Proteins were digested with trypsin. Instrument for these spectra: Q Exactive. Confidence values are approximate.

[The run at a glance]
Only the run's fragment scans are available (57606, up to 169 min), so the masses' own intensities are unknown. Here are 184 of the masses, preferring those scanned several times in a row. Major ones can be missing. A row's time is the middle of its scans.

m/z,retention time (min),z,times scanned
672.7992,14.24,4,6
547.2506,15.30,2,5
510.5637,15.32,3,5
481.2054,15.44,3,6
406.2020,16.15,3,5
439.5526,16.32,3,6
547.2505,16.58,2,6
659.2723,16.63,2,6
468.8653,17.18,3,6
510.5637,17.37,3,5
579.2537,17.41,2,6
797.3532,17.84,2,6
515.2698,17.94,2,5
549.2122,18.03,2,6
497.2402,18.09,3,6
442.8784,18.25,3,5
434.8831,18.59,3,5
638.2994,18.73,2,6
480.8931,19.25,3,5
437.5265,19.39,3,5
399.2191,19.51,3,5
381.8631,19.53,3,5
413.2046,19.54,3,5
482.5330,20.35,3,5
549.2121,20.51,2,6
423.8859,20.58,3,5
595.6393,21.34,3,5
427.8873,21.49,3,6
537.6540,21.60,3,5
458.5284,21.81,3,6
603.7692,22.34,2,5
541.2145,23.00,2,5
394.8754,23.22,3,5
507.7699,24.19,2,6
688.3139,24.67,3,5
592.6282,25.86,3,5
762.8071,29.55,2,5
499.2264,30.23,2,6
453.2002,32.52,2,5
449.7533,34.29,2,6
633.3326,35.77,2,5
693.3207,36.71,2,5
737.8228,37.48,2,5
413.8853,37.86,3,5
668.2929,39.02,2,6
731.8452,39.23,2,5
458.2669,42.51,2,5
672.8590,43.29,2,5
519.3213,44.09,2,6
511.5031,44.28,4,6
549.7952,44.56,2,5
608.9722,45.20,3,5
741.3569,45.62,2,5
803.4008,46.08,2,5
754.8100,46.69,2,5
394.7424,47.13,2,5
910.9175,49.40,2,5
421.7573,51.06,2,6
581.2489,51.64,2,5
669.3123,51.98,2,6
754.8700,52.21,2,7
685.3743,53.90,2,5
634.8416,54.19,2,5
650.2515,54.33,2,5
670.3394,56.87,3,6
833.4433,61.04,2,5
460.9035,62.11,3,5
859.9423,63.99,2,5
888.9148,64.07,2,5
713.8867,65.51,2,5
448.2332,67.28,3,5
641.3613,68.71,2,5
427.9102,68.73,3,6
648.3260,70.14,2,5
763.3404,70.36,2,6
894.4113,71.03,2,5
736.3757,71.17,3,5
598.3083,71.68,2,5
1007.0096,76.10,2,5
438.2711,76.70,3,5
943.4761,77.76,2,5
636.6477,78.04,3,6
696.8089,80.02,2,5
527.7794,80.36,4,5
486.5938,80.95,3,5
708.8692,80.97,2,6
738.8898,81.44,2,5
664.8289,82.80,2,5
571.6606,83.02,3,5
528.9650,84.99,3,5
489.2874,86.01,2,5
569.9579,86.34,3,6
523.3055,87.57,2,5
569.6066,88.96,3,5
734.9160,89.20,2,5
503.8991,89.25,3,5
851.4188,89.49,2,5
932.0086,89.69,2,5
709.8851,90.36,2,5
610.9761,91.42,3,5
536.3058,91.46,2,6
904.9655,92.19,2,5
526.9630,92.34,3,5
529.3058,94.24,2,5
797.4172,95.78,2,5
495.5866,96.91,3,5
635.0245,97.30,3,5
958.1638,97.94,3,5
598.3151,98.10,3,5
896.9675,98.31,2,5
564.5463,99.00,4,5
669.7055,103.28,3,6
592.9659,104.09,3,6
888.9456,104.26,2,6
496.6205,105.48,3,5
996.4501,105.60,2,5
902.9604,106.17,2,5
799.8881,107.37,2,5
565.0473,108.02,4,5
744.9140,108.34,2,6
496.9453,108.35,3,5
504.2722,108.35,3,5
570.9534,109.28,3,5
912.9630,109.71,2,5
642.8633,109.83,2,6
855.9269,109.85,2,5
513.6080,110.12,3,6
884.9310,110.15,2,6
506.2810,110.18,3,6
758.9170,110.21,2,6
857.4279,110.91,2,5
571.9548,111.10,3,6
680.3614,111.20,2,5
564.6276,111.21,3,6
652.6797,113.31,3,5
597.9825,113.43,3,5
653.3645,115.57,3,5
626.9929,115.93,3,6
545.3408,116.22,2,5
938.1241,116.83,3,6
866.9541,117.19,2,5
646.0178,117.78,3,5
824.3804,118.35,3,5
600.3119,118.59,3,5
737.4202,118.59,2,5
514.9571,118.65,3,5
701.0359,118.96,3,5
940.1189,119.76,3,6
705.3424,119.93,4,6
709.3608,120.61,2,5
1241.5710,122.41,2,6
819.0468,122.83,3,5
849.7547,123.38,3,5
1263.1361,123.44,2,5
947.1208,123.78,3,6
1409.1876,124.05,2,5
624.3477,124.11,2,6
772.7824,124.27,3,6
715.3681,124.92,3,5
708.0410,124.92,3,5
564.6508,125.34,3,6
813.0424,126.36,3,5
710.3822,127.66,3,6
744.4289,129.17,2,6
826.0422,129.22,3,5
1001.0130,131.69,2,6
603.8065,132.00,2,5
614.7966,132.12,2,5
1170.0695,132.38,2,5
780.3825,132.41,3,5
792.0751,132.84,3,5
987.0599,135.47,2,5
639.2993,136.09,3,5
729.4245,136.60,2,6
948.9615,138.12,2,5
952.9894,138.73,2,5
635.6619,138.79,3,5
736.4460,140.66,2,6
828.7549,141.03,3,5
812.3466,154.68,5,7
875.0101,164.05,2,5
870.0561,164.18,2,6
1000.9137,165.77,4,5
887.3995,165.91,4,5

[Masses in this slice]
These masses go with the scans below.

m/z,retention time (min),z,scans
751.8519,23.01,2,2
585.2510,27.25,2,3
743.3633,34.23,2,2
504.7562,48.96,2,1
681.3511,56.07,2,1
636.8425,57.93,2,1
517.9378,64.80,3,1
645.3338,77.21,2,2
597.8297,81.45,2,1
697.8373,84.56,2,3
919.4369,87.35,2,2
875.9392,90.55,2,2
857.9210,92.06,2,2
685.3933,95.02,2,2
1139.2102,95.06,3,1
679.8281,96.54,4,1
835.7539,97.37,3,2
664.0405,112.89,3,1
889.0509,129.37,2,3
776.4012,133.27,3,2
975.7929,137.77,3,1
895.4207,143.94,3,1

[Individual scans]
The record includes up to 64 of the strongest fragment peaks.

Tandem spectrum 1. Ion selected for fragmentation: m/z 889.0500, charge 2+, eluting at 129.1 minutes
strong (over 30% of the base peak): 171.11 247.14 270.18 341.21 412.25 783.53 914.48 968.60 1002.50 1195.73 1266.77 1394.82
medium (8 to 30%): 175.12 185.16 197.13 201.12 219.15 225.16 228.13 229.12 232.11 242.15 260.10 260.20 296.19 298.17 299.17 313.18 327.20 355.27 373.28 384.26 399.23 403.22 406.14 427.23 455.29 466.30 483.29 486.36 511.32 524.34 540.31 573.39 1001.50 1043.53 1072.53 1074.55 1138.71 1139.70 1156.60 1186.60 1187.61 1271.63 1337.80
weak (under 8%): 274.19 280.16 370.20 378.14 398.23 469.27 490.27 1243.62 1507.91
Peak identities: 260.20 [y(2) +LK], 373.28 [y(3) +L], 486.36 [y(4) +L], 573.39 [y(5) +S], 783.53 [y(7) +PL], 968.60 [y(9) +GQ], 1138.71 [y(11) +GI], 1195.73 [y(12) +G], 1266.77 [y(13) +A], 511.32 [b(6)], 355.27 [y(3)-H2O], 228.13 [int GGI], 280.16 [int PLS-H2O], 298.17 [int PLS], 299.17 [int IGQ], 313.18 [int VVGG], 524.34 [int PLSLL]
Leading candidate: VVVVGGAGGIGQPLSLLLK
Conf.: 99%

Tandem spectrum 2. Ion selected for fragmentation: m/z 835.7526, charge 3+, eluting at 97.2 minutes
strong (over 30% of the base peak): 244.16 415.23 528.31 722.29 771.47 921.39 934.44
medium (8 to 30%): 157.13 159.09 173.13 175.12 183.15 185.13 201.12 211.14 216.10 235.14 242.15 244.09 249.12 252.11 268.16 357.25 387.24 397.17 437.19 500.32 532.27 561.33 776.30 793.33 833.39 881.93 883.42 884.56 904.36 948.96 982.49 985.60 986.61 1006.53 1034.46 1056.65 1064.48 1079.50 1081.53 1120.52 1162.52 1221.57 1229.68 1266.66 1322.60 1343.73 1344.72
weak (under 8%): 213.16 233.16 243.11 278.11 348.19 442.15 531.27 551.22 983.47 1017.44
Peak identities: 244.16 [y(2) +PK], 357.25 [y(3) +L], 561.33 [y(5) +GF], 771.47 [y(7) +PL], 884.56 [y(8) +I], 985.60 [y(9) +T], 1056.65 [y(10) +A], 1343.73 [y(13) +DGD], 1006.53 [y(20) 2+], 252.11 [b(2) +HN], 437.19 [b(4) +AN], 551.22 [b(6) +GG], 722.29 [b(8) +GN], 793.33 [b(9) +A], 397.17 [b(9) 2+], 921.39 [b(10) +Q], 1034.46 [b(11) +L], 1162.52 [b(12) +Q], 776.30 [b(9)-NH3], 904.36 [b(10)-NH3], 1017.44 [b(11)-NH3], 183.15 [int IP-CO], 211.14 [int IP], 216.10 [int QD-CO], 242.15 [int QL], 243.11 [int ANG], 244.09 [int QD], 268.16 [int PLG], 415.23 [int PLGF], 528.31 [int PLGFL], 986.61 [y(9) 13C]
Leading candidate: HNANGGGNAQLQDGDATIPLGFLPK
Conf.: 99%

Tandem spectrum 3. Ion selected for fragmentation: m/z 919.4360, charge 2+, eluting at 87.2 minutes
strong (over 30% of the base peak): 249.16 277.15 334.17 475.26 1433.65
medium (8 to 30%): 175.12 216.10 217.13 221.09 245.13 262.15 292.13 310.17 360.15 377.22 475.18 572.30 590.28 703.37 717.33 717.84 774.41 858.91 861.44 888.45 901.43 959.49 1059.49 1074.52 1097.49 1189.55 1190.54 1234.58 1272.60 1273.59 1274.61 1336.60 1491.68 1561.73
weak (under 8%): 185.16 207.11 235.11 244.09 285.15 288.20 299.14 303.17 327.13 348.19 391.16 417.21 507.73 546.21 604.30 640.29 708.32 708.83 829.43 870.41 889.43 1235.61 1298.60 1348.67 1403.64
Peak identities: 175.12 [y(1) +R], 262.15 [y(2) +S], 475.26 [y(4) +NV], 590.28 [y(5) +D], 703.37 [y(6) +L], 774.41 [y(7) +A], 888.45 [y(8) +N], 959.49 [y(9) +A], 1074.52 [y(10) +D], 1189.55 [y(11) +D], 1336.60 [y(12) +F], 1433.65 [y(13) +P], 717.33 [y(13) 2+], 1561.73 [y(15) +GA], 277.15 [b(2) +IY], 334.17 [b(3) +G], 245.13 [y(2)-NH3], 708.32 [y(13)-H2O 2+], 708.83 [y(13)-NH3 2+], 249.16 [a(2)], 221.09 [int YG], 292.13 [int YGA], 360.15 [int PFD], 475.18 [int PFDD]
Leading candidate: IYGAPFDDANALDNVSR
Conf.: 99%

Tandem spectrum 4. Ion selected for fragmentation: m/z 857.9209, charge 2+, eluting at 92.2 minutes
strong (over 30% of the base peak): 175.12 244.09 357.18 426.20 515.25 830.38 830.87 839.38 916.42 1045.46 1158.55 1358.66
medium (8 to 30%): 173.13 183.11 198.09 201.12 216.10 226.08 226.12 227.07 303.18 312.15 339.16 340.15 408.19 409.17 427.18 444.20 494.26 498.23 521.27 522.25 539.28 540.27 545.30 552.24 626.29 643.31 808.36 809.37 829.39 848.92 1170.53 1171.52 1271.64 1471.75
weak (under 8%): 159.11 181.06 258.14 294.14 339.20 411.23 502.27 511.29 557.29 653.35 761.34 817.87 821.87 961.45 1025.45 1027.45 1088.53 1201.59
Peak identities: 175.12 [y(1) +R], 515.25 [y(4) +PQD], 643.31 [y(5) +Q], 829.39 [y(6) +W], 916.42 [y(7) +S], 1045.46 [y(8) +E], 1158.55 [y(9) +I], 1271.64 [y(10) +I], 1358.66 [y(11) +S], 1471.75 [y(12) +I], 244.09 [b(2) +QD], 357.18 [b(3) +I], 444.20 [b(4) +S], 557.29 [b(5) +I], 498.23 [y(4)-NH3], 626.29 [y(5)-NH3], 1027.45 [y(8)-H2O], 226.08 [b(2)-H2O], 227.07 [b(2)-NH3], 339.16 [b(3)-H2O], 340.15 [b(3)-NH3], 426.20 [b(4)-H2O], 427.18 [b(4)-NH3], 539.28 [b(5)-H2O], 540.27 [b(5)-NH3], 653.35 [b(6)-NH3], 216.10 [a(2)], 848.92 [parent-H2O 2+], 173.13 [int IS-CO], 183.11 [int IS-H2O], 201.12 [int IS], 226.12 [int QP]
Leading candidate: QDISIIESWQPQDR
Conf.: 99%

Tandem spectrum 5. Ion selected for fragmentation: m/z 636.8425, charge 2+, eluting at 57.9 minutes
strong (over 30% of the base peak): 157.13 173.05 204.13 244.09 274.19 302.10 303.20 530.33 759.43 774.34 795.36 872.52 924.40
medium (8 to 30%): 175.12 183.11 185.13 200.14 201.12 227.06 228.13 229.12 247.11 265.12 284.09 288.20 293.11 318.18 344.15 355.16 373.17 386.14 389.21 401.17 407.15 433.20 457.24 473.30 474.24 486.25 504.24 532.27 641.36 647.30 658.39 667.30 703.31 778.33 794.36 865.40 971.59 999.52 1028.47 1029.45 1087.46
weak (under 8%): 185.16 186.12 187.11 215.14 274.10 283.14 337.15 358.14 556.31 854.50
Peak identities: 204.13 [y(2) +GK], 303.20 [y(3) +V], 473.30 [y(5) +GI], 530.33 [y(6) +G], 658.39 [y(7) +Q], 759.43 [y(8) +T], 872.52 [y(9) +L], 971.59 [y(10) +V], 173.05 [b(2) +GD], 302.10 [b(3) +E], 401.17 [b(4) +V], 186.12 [y(2)-H2O], 187.11 [y(2)-NH3], 641.36 [y(7)-NH3], 854.50 [y(9)-H2O], 284.09 [b(3)-H2O], 274.10 [a(3)], 373.17 [a(4)], 201.12 [int EV-CO], 215.14 [int LT], 228.13 [int GGI], 229.12 [int EV]
Leading candidate: GDEVLTQGGIVGK
Conf.: 99%

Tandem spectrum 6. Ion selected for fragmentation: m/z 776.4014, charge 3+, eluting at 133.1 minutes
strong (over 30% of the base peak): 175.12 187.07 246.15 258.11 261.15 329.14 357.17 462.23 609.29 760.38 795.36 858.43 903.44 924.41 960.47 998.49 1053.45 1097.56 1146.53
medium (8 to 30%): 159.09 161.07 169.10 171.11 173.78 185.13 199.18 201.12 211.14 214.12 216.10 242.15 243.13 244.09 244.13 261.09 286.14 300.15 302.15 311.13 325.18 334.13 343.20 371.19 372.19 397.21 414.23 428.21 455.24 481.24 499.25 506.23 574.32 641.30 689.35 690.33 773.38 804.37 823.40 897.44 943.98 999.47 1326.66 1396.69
Peak identities: 261.15 [y(2) +NK], 574.32 [y(5) +ALE], 689.35 [y(6) +D], 760.38 [y(7) +A], 897.44 [y(8) +H], 998.49 [y(9) +T], 1097.56 [y(10) +V], 1396.69 [y(13) +ADI], 858.43 [y(16) 2+ +ATF], 214.12 [b(3) +AAA], 329.14 [b(4) +D], 499.25 [b(6) +LG], 244.13 [y(2)-NH3], 372.19 [y(3)-H2O], 311.13 [b(4)-H2O], 481.24 [b(6)-H2O], 242.15 [int GIA], 258.11 [int AAD], 286.14 [int DLG], 300.15 [int ADL], 343.20 [int GIAT], 357.17 [int LEN], 371.19 [int AADL], 428.21 [int ALEN]
Leading candidate: AAADLGIATFADIVTHADALENK
Conf.: 99%
Likely interfering peptide: AFVHWYVGEGMEEGEFSEAR/3 at m/z 777.34, with 175.12 [y(1)], 246.15 [y(2)], 455.24 [b(4)], 462.23 [y(4)], 609.29 [y(5)], 795.36 [y(7)], 903.44 [b(7)], 924.41 [y(8)], 960.47 [b(8)], 1053.45 [y(9)], 1146.53 [b(10)]

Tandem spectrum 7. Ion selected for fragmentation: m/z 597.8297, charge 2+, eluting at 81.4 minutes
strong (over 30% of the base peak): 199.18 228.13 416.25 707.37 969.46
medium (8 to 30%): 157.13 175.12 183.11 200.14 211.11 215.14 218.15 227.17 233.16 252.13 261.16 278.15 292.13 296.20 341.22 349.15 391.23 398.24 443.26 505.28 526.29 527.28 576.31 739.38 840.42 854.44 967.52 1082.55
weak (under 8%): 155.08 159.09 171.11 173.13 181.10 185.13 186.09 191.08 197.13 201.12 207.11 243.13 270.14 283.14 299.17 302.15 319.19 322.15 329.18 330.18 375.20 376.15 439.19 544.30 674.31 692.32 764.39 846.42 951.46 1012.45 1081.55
Peak identities: 218.15 [y(2) +AK], 319.19 [y(3) +T], 416.25 [y(4) +P], 544.30 [y(5) +Q], 707.37 [y(6) +Y], 854.44 [y(7) +F], 967.52 [y(8) +L], 1081.55 [y(9) +N], 228.13 [b(2) +LN], 341.22 [b(3) +L], 201.12 [y(2)-NH3], 398.24 [y(4)-H2O], 526.29 [y(5)-H2O], 527.28 [y(5)-NH3], 211.11 [b(2)-NH3], 200.14 [a(2)], 233.16 [int LF-CO], 252.13 [int PTA-H2O], 261.16 [int LF], 270.14 [int PTA], 292.13 [int YQ], 375.20 [int NLF], 439.19 [int FYQ]
Leading candidate: LNLFYQPTAK
Conf.: 99%

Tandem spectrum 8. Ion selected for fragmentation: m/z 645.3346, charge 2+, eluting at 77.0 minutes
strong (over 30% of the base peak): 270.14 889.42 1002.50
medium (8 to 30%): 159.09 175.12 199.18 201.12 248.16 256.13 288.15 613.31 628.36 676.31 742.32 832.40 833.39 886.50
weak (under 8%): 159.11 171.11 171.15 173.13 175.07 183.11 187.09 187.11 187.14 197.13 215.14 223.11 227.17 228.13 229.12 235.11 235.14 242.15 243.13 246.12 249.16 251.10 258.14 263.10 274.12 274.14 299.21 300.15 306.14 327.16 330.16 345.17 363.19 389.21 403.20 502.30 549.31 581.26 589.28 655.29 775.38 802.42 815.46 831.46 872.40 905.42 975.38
Peak identities: 175.12 [y(1) +R], 403.20 [y(3) +NN], 589.28 [y(4) +W], 676.31 [y(5) +S], 775.38 [y(6) +V], 832.40 [y(7) +G], 889.42 [y(8) +G], 1002.50 [y(9) +I], 175.07 [b(2) +SS], 288.15 [b(3) +I], 872.40 [y(8)-NH3], 270.14 [b(3)-H2O], 159.11 [int VS-CO], 171.11 [int IG], 173.13 [int SI-CO], 183.11 [int SI-H2O], 187.11 [int VS], 199.18 [int II-CO], 201.12 [int SI], 227.17 [int II], 228.13 [int IGG], 246.12 [int SW-CO], 274.12 [int SW], 159.09 [imm(W)]
Leading candidate: SSIIGGVSWNNR
Conf.: 99%

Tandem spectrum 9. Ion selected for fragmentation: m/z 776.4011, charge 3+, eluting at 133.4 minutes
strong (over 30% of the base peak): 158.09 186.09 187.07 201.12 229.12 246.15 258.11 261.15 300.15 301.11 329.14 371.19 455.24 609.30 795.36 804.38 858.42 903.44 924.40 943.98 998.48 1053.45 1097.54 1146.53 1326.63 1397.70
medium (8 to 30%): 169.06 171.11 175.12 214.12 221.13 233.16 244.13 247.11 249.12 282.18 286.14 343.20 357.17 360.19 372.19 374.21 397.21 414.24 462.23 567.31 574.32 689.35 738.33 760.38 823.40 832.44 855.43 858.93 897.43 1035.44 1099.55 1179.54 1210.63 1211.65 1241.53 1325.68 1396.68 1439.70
Same precursor as scan 6 and at about the same time. Recurring here: scan 6's y(5), y(6), y(7), y(8), y(9), y(10), y(13) and y(16) 2+.
Peak identities: 261.15 [y(2) +NK], 574.32 [y(5) +ALE], 689.35 [y(6) +D], 760.38 [y(7) +A], 897.43 [y(8) +H], 998.48 [y(9) +T], 1097.54 [y(10) +V], 1210.63 [y(11) +I], 1325.68 [y(12) +D], 1396.68 [y(13) +A], 858.42 [y(16) 2+ +ATF], 214.12 [b(3) +AAA], 329.14 [b(4) +D], 244.13 [y(2)-NH3], 372.19 [y(3)-H2O], 1099.55 [b(12)-H2O], 258.11 [int AAD], 286.14 [int DLG], 300.15 [int ADL], 343.20 [int GIAT], 357.17 [int LEN], 371.19 [int AADL]
Leading candidate: AAADLGIATFADIVTHADALENK
Conf.: 99%
Likely interfering peptide: AFVHWYVGEGMEEGEFSEAR/3 at m/z 777.34, with 175.12 [y(1)], 246.15 [y(2)], 455.24 [b(4)], 462.23 [y(4)], 609.30 [y(5)], 795.36 [y(7)], 804.38 [b(6)], 903.44 [b(7)], 924.40 [y(8)], 1053.45 [y(9)], 1146.53 [b(10)]

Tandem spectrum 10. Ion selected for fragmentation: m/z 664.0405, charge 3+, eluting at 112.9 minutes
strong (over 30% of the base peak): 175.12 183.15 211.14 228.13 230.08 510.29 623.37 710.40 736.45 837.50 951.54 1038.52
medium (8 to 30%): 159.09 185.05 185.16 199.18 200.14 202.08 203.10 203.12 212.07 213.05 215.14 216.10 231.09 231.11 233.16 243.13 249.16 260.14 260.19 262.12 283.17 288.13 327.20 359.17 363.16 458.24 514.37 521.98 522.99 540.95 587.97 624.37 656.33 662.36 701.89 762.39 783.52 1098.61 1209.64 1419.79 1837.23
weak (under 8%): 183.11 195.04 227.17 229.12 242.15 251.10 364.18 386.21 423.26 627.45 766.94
Peak identities: 175.12 [y(1) +R], 514.37 [y(4) +LLI], 627.45 [y(5) +I], 1209.64 [y(10)], 1419.79 [y(12) +PL], 710.40 [y(12) 2+], 766.94 [y(13) 2+ +I], 228.13 [b(3) +GAV], 359.17 [b(4) +M], 458.24 [b(5) +V], 701.89 [y(12)-NH3 2+], 200.14 [a(3)]
Leading candidate: GAVMVIPLTDDNHILLIR
Conf.: 90%

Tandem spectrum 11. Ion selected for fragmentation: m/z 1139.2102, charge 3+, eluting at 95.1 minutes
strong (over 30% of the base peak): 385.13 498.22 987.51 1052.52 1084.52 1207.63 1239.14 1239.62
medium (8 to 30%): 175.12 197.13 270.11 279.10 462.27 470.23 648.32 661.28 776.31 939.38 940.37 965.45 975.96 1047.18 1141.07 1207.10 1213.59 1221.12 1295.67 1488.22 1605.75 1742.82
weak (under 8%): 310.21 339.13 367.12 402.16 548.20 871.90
Peak identities: 175.12 [y(1) +R], 462.27 [y(4) +SSI], 648.32 [y(6) +GE], 987.51 [y(9) +PEI], 1605.75 [y(15)], 1742.82 [y(16) +H], 871.90 [y(16) 2+], 1084.52 [y(21) 2+], 1141.07 [y(22) 2+ +I], 1239.14 [y(24) 2+ +PV], 1295.67 [y(25) 2+ +I], 279.10 [b(2) +YD], 939.38 [b(8)], 1052.52 [y(21)-CH4SO 2+], 197.13 [int PV], 270.11 [int PGD], 310.21 [int IPV], 385.13 [int PGDD], 498.22 [int PGDDI]
Leading candidate: YDYPGDDIPVIPGSALHAM(ox)NGTQPEIGESSIR
Conf.: 90%

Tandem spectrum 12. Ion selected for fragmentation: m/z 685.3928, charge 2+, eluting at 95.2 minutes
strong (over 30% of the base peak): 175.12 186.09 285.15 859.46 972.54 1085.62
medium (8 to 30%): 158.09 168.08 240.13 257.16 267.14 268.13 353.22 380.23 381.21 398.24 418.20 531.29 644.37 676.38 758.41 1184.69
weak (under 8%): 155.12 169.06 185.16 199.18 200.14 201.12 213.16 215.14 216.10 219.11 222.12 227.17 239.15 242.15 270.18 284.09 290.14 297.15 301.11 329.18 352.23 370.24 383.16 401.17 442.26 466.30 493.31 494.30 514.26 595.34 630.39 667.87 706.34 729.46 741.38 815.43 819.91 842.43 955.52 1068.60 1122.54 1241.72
Peak identities: 175.12 [y(1) +R], 290.14 [y(2) +D], 418.20 [y(3) +Q], 531.29 [y(4) +L], 644.37 [y(5) +I], 758.41 [y(6) +N], 859.46 [y(7) +T], 972.54 [y(8) +I], 1085.62 [y(9) +I], 1184.69 [y(10) +V], 1241.72 [y(11) +G], 186.09 [b(2) +QG], 285.15 [b(3) +V], 398.24 [b(4) +I], 401.17 [y(3)-NH3], 514.26 [y(4)-NH3], 741.38 [y(6)-NH3], 842.43 [y(7)-NH3], 1068.60 [y(9)-NH3], 168.08 [b(2)-H2O], 169.06 [b(2)-NH3], 267.14 [b(3)-H2O], 268.13 [b(3)-NH3], 380.23 [b(4)-H2O], 381.21 [b(4)-NH3], 493.31 [b(5)-H2O], 494.30 [b(5)-NH3], 595.34 [b(6)-NH3], 158.09 [a(2)], 257.16 [a(3)], 370.24 [a(4)], 676.38 [parent-H2O 2+], 185.16 [int VI-CO], 199.18 [int II-CO], 213.16 [int VI], 215.14 [int IT], 216.10 [int TN], 227.17 [int II], 242.15 [int LQ], 270.18 [int GVI], 329.18 [int ITN], 442.26 [int IITN]
Leading candidate: QGVIITNILQDR
Conf.: 99%

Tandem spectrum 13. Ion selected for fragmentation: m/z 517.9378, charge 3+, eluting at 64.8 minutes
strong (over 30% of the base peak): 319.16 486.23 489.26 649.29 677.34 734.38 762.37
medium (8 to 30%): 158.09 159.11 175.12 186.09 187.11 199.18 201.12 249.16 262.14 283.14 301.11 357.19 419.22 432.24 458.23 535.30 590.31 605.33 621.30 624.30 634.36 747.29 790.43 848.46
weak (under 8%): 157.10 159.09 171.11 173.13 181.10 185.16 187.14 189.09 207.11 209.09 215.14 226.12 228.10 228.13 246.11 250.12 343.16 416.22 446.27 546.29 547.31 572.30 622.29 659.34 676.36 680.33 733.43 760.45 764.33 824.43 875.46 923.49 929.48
Peak identities: 262.14 [y(2) +DK], 319.16 [y(3) +G], 432.24 [y(4) +I], 489.26 [y(5) +G], 590.31 [y(6) +T], 677.34 [y(7) +S], 790.43 [y(8) +I], 357.19 [b(3) +RAE], 486.23 [b(4) +E], 649.29 [b(5) +Y], 762.37 [b(6) +L], 875.46 [b(7) +I], 572.30 [y(6)-H2O], 659.34 [y(7)-H2O], 458.23 [a(4)], 621.30 [a(5)], 734.38 [a(6)], 171.11 [int GI], 173.13 [int IS-CO], 189.09 [int ST], 201.12 [int IS], 228.10 [int STG-H2O], 228.13 [int GIG], 246.11 [int STG], 343.16 [int GIGD]
Leading candidate: RAEEYLISTGIGDK
Conf.: 99%

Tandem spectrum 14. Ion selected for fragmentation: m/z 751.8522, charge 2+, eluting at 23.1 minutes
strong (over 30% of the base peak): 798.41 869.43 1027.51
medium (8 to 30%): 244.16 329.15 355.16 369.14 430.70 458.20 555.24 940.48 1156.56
Peak identities: 244.16 [y(2) +PK], 798.41 [y(7)], 869.43 [y(8) +A], 940.48 [y(9) +A], 1027.51 [y(10) +S], 1156.56 [y(11) +E], 329.15 [b(4)-H2O], 458.20 [b(5)-H2O], 355.16 [int PEQ], 555.24 [int PEQEA]
Leading candidate: ASSTESAAPEQEAPK
Conf.: 90%

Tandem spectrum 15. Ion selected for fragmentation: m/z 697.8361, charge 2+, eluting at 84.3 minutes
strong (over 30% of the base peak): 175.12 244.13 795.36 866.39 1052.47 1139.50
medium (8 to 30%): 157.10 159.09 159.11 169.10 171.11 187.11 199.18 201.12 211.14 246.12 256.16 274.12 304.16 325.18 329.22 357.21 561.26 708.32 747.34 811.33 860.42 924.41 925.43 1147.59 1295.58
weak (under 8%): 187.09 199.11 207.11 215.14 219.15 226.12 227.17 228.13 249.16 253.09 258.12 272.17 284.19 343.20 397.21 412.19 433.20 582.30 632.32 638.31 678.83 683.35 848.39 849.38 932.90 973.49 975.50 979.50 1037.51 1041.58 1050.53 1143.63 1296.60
Peak identities: 175.12 [y(1) +R], 304.16 [y(2) +E], 433.20 [y(3) +E], 561.26 [y(4) +Q], 708.32 [y(5) +F], 795.36 [y(6) +S], 866.39 [y(7) +A], 1052.47 [y(8) +W], 1139.50 [y(9) +S], 157.10 [b(2) +VG], 256.16 [b(3) +V], 343.20 [b(4) +S], 848.39 [y(7)-H2O], 325.18 [b(4)-H2O], 582.30 [b(6)-H2O], 159.11 [int VS-CO], 169.10 [int VS-H2O], 187.11 [int VS], 226.12 [int GVS-H2O], 244.13 [int GVS], 246.12 [int SW-CO], 258.12 [int WA], 274.12 [int SW], 159.09 [imm(W)]
Leading candidate: VGVSWASFQEER
Conf.: 99%

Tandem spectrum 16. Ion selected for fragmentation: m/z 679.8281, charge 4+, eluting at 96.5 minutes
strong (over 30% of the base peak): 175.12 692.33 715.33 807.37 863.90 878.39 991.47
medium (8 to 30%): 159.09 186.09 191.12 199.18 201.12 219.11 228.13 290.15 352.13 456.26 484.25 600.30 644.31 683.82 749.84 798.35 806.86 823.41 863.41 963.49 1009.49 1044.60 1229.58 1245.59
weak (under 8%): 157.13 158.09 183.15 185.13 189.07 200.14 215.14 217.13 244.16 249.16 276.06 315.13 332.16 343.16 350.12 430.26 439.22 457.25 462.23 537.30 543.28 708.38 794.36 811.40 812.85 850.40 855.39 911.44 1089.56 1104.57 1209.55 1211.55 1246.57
Peak identities: 175.12 [y(1) +R], 290.15 [y(2) +D], 462.23 [y(4) +TA], 811.40 [y(7) +FTT], 484.25 [y(8) 2+ +R], 692.33 [y(12) 2+], 749.84 [y(13) 2+ +D], 806.86 [y(14) 2+ +N], 863.41 [y(15) 2+ +L], 456.26 [b(4)], 543.28 [b(5) +S], 600.30 [b(6) +G], 715.33 [b(7) +D], 878.39 [b(8) +Y], 991.47 [b(9) +L], 1104.57 [b(10) +L], 158.09 [y(1)-NH3], 794.36 [y(7)-NH3], 683.82 [y(12)-NH3 2+], 798.35 [y(14)-NH3 2+], 911.44 [y(16)-NH3 2+], 439.22 [b(4)-NH3], 850.40 [a(8)], 963.49 [a(9)], 157.13 [int AL-CO], 185.13 [int AL], 200.14 [int LN-CO], 228.13 [int LN], 343.16 [int LND], 807.37 [y(14) 2+ 13C], 863.90 [y(15) 2+ 13C]
Leading candidate: RALDSGDYLLNDPFGDRFTTTADR
Conf.: 99%

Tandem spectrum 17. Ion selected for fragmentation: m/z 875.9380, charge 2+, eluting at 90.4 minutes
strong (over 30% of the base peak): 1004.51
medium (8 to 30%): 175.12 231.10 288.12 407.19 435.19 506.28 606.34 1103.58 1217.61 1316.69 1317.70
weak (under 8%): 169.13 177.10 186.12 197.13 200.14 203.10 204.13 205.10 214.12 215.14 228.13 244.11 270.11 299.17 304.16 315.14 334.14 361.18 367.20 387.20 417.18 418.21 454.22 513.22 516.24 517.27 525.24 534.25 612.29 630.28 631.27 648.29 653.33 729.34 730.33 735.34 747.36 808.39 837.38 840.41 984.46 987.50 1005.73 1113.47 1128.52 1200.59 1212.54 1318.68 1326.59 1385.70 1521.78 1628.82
Peak identities: 175.12 [y(1) +R], 606.34 [y(5)], 808.39 [y(7) +SD], 1004.51 [y(9) +PV], 1103.58 [y(10) +V], 1217.61 [y(11) +N], 1316.69 [y(12) +V], 231.10 [b(2) +TE], 288.12 [b(3) +G], 435.19 [b(4) +F], 534.25 [b(5) +V], 648.29 [b(6) +N], 747.36 [b(7) +V], 1200.59 [y(11)-NH3], 270.11 [b(3)-H2O], 417.18 [b(4)-H2O], 516.24 [b(5)-H2O], 630.28 [b(6)-H2O], 631.27 [b(6)-NH3], 729.34 [b(7)-H2O], 730.33 [b(7)-NH3], 1128.52 [b(11)-NH3], 203.10 [a(2)], 407.19 [a(4)], 169.13 [int VP-CO], 177.10 [int GF-CO], 186.12 [int VN-CO], 197.13 [int VP], 205.10 [int GF], 214.12 [int VN], 304.16 [int GFV], 334.14 [int EGF], 361.18 [int FVN], 513.22 [int PVSDN], 1317.70 [y(12) 13C]
Leading candidate: TEGFVNVPVSDNVAFR
Conf.: 99%

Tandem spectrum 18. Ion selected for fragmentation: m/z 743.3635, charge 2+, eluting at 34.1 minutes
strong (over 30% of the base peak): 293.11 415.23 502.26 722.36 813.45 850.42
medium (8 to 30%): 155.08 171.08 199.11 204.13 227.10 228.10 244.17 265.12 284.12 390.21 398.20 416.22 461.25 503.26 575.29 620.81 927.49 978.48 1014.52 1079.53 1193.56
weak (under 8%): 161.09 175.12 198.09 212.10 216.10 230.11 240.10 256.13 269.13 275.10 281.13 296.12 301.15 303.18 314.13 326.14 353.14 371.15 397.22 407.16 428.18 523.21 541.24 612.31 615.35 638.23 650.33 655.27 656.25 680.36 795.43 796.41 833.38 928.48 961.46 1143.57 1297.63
Peak identities: 204.13 [y(2) +GK], 415.23 [y(4) +PN], 502.26 [y(5) +S], 615.35 [y(6) +L], 813.45 [y(8) +PT], 927.49 [y(9) +N], 1014.52 [y(10) +S], 1143.57 [y(11) +E], 620.81 [y(12) 2+ +P], 1297.63 [y(13) +G], 301.15 [y(3)-NH3], 397.22 [y(4)-H2O], 398.20 [y(4)-NH3], 795.43 [y(8)-H2O], 796.41 [y(8)-NH3], 171.08 [b(2)-H2O], 228.10 [b(3)-H2O], 655.27 [b(7)-H2O], 656.25 [b(7)-NH3], 161.09 [a(2)], 155.08 [int GP], 199.11 [int PT], 212.10 [int NP], 227.10 [int PE], 269.13 [int PNG], 284.12 [int GPE], 296.12 [int PES-H2O], 314.13 [int PES], 371.15 [int SGPE], 428.18 [int PESN]
Leading candidate: TSGPESNPTLSPNGK
Conf.: 99%

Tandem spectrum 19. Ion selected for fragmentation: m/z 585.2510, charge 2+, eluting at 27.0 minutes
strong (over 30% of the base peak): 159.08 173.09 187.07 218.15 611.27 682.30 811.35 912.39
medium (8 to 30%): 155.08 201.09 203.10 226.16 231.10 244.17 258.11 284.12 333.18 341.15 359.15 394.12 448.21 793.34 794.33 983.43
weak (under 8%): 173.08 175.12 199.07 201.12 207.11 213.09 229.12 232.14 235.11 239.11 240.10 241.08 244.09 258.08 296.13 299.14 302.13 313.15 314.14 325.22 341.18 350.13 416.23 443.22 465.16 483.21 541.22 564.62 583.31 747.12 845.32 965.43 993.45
Peak identities: 218.15 [y(2) +AK], 333.18 [y(3) +D], 448.21 [y(4) +D], 611.27 [y(5) +Y], 682.30 [y(6) +A], 811.35 [y(7) +E], 912.39 [y(8) +T], 983.43 [y(9) +A], 187.07 [b(2) +GE], 258.11 [b(3) +A], 359.15 [b(4) +T], 201.12 [y(2)-NH3], 793.34 [y(7)-H2O], 483.21 [y(9)-H2O 2+], 240.10 [b(3)-H2O], 341.15 [b(4)-H2O], 541.22 [b(6)-H2O], 159.08 [a(2)], 155.08 [int AT-H2O], 173.09 [int AT], 201.09 [int EA], 203.10 [int TE-CO], 207.11 [int AY-CO], 213.09 [int TE-H2O], 231.10 [int TE], 235.11 [int AY], 284.12 [int EAT-H2O], 302.13 [int EAT], 350.13 [int AYD], 394.12 [int YDD], 465.16 [int AYDD]
Leading candidate: GEATEAYDDAK
Conf.: 99%

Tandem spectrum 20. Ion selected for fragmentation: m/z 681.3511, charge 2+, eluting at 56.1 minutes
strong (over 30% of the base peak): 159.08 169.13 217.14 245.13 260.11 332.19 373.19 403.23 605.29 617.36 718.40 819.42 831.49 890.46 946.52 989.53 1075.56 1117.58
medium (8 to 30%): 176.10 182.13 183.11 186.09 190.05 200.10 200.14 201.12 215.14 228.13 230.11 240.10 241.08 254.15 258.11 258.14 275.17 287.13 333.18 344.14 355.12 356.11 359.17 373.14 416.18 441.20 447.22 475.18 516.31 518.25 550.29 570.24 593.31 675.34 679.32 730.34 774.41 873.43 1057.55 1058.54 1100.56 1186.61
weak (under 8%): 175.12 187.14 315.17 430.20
Peak identities: 275.17 [y(2) +QK], 332.19 [y(3) +G], 403.23 [y(4) +A], 516.31 [y(5) +I], 617.36 [y(6) +T], 718.40 [y(7) +T], 831.49 [y(8) +L], 946.52 [y(9) +D], 1075.56 [y(10) +E], 159.08 [b(2) +SA], 287.13 [b(3) +Q], 416.18 [b(4) +E], 258.14 [y(2)-NH3], 315.17 [y(3)-NH3], 1057.55 [y(10)-H2O], 1058.54 [y(10)-NH3], 593.31 [y(11)-H2O 2+], 355.12 [int QED-H2O], 373.14 [int QED]
Leading candidate: SAQEDLTTIAGQK
Conf.: 99%

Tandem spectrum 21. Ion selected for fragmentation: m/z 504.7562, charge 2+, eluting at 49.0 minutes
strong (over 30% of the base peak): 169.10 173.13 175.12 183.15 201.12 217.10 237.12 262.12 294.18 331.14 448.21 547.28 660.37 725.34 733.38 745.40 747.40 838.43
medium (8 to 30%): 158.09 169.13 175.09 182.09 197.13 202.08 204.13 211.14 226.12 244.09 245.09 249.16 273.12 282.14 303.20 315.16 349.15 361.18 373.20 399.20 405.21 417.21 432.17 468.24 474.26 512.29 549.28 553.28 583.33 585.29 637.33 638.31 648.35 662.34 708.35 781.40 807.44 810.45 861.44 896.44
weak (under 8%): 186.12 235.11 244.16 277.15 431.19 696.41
Peak identities: 175.12 [y(1) +R], 361.18 [y(3) +AD], 448.21 [y(4) +S], 547.28 [y(5) +V], 660.37 [y(6) +L], 747.40 [y(7) +S], 861.44 [y(8) +N], 262.12 [b(2) +FN], 349.15 [b(3) +S], 158.09 [y(1)-NH3], 273.12 [y(2)-NH3], 431.19 [y(4)-NH3], 245.09 [b(2)-NH3], 331.14 [b(3)-H2O], 315.16 [int NSL]
Leading candidate: FNSLVSADR
Conf.: 90%

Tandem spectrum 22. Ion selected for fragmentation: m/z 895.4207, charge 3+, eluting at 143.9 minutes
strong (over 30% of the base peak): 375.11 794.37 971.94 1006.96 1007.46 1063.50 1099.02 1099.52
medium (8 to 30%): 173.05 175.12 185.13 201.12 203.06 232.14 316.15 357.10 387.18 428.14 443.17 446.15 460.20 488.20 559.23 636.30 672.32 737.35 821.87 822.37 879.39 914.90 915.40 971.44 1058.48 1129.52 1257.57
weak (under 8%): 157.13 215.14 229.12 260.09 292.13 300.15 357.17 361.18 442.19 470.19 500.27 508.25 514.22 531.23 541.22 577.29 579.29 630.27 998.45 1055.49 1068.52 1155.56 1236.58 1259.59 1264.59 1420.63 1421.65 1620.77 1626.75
Peak identities: 175.12 [y(1) +R], 232.14 [y(2) +G], 361.18 [y(3) +E], 508.25 [y(4) +F], 579.29 [y(5) +A], 636.30 [y(6) +G], 737.35 [y(7) +T], 794.37 [y(8) +G], 1058.48 [y(10) +YT], 1129.52 [y(11) +A], 1257.57 [y(12) +Q], 1420.63 [y(13) +Y], 1620.77 [y(15) +TV], 879.39 [y(16) 2+ +D(na)], 914.90 [y(17) 2+ +A], 971.44 [y(18) 2+ +L], 1006.96 [y(19) 2+ +A], 1063.50 [y(20) 2+ +I], 1099.02 [y(21) 2+ +A], 1155.56 [y(22) 2+ +I], 173.05 [b(2) +GD], 260.09 [b(3) +S], 375.11 [b(4) +D], 488.20 [b(5) +I], 559.23 [b(6) +A], 672.32 [b(7) +I], 1264.59 [b(13)], 1626.75 [b(16) +YQA], 998.45 [y(19)-NH3 2+], 357.10 [b(4)-H2O], 470.19 [b(5)-H2O], 541.22 [b(6)-H2O], 460.20 [a(5)], 531.23 [a(6)], 157.13 [int IA-CO], 185.13 [int IA], 201.12 [int TV], 203.06 [int DS], 229.12 [int DI], 292.13 [int YQ], 300.15 [int DIA], 316.15 [int SDI], 387.18 [int SDIA], 915.40 [y(17) 2+ 13C], 971.94 [y(18) 2+ 13C], 1007.46 [y(19) 2+ 13C], 1099.52 [y(21) 2+ 13C]
Leading candidate: GDSDIAIALADTVYQAYTGTGAFEGR with a sodium ion in place of a proton (+21.982 Da) (unlocalised)
Conf.: 90%

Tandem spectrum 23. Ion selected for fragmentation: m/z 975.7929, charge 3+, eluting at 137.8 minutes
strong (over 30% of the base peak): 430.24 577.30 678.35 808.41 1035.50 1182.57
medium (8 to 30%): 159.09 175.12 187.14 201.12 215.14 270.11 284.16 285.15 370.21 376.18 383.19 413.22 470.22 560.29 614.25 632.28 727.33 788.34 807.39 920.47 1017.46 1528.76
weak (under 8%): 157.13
Peak identities: 175.12 [y(1) +R], 430.24 [y(4) +PGT], 577.30 [y(5) +F], 678.35 [y(6) +T], 807.39 [y(7) +E], 920.47 [y(8) +L], 1035.50 [y(9) +D], 1182.57 [y(10) +F], 788.34 [b(7)], 470.22 [b(5)-H2O], 201.12 [int VT], 270.11 [int PGD], 376.18 [int LFD], 614.25 [int PGDIC(cam)A], 159.09 [imm(W)]
Leading candidate: TDVTAWNGATPGDIC(cam)ALFDLETFPGTR
Conf.: 90%

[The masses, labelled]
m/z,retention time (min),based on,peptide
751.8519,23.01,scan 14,ASSTESAAPEQEAPK
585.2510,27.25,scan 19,GEATEAYDDAK
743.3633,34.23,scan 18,TSGPESNPTLSPNGK
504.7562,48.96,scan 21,FNSLVSADR
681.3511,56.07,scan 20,SAQEDLTTIAGQK
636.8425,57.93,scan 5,GDEVLTQGGIVGK
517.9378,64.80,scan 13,RAEEYLISTGIGDK
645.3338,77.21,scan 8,SSIIGGVSWNNR
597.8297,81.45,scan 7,LNLFYQPTAK
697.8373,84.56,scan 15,VGVSWASFQEER
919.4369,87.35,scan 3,IYGAPFDDANALDNVSR
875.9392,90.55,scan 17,TEGFVNVPVSDNVAFR
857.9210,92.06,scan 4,QDISIIESWQPQDR
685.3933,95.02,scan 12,QGVIITNILQDR
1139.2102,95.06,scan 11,YDYPGDDIPVIPGSALHAM(ox)NGTQPEIGESSIR
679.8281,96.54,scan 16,RALDSGDYLLNDPFGDRFTTTADR
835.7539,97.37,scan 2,HNANGGGNAQLQDGDATIPLGFLPK
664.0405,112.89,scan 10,GAVMVIPLTDDNHILLIR
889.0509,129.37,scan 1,VVVVGGAGGIGQPLSLLLK
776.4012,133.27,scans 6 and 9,AAADLGIATFADIVTHADALENK
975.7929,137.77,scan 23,TDVTAWNGATPGDIC(cam)ALFDLETFPGTR
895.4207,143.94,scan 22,"GDSDIAIALADTVYQAYTGTGAFEGR plus a sodium ion in place of a proton (+21.982 Da), site not determined"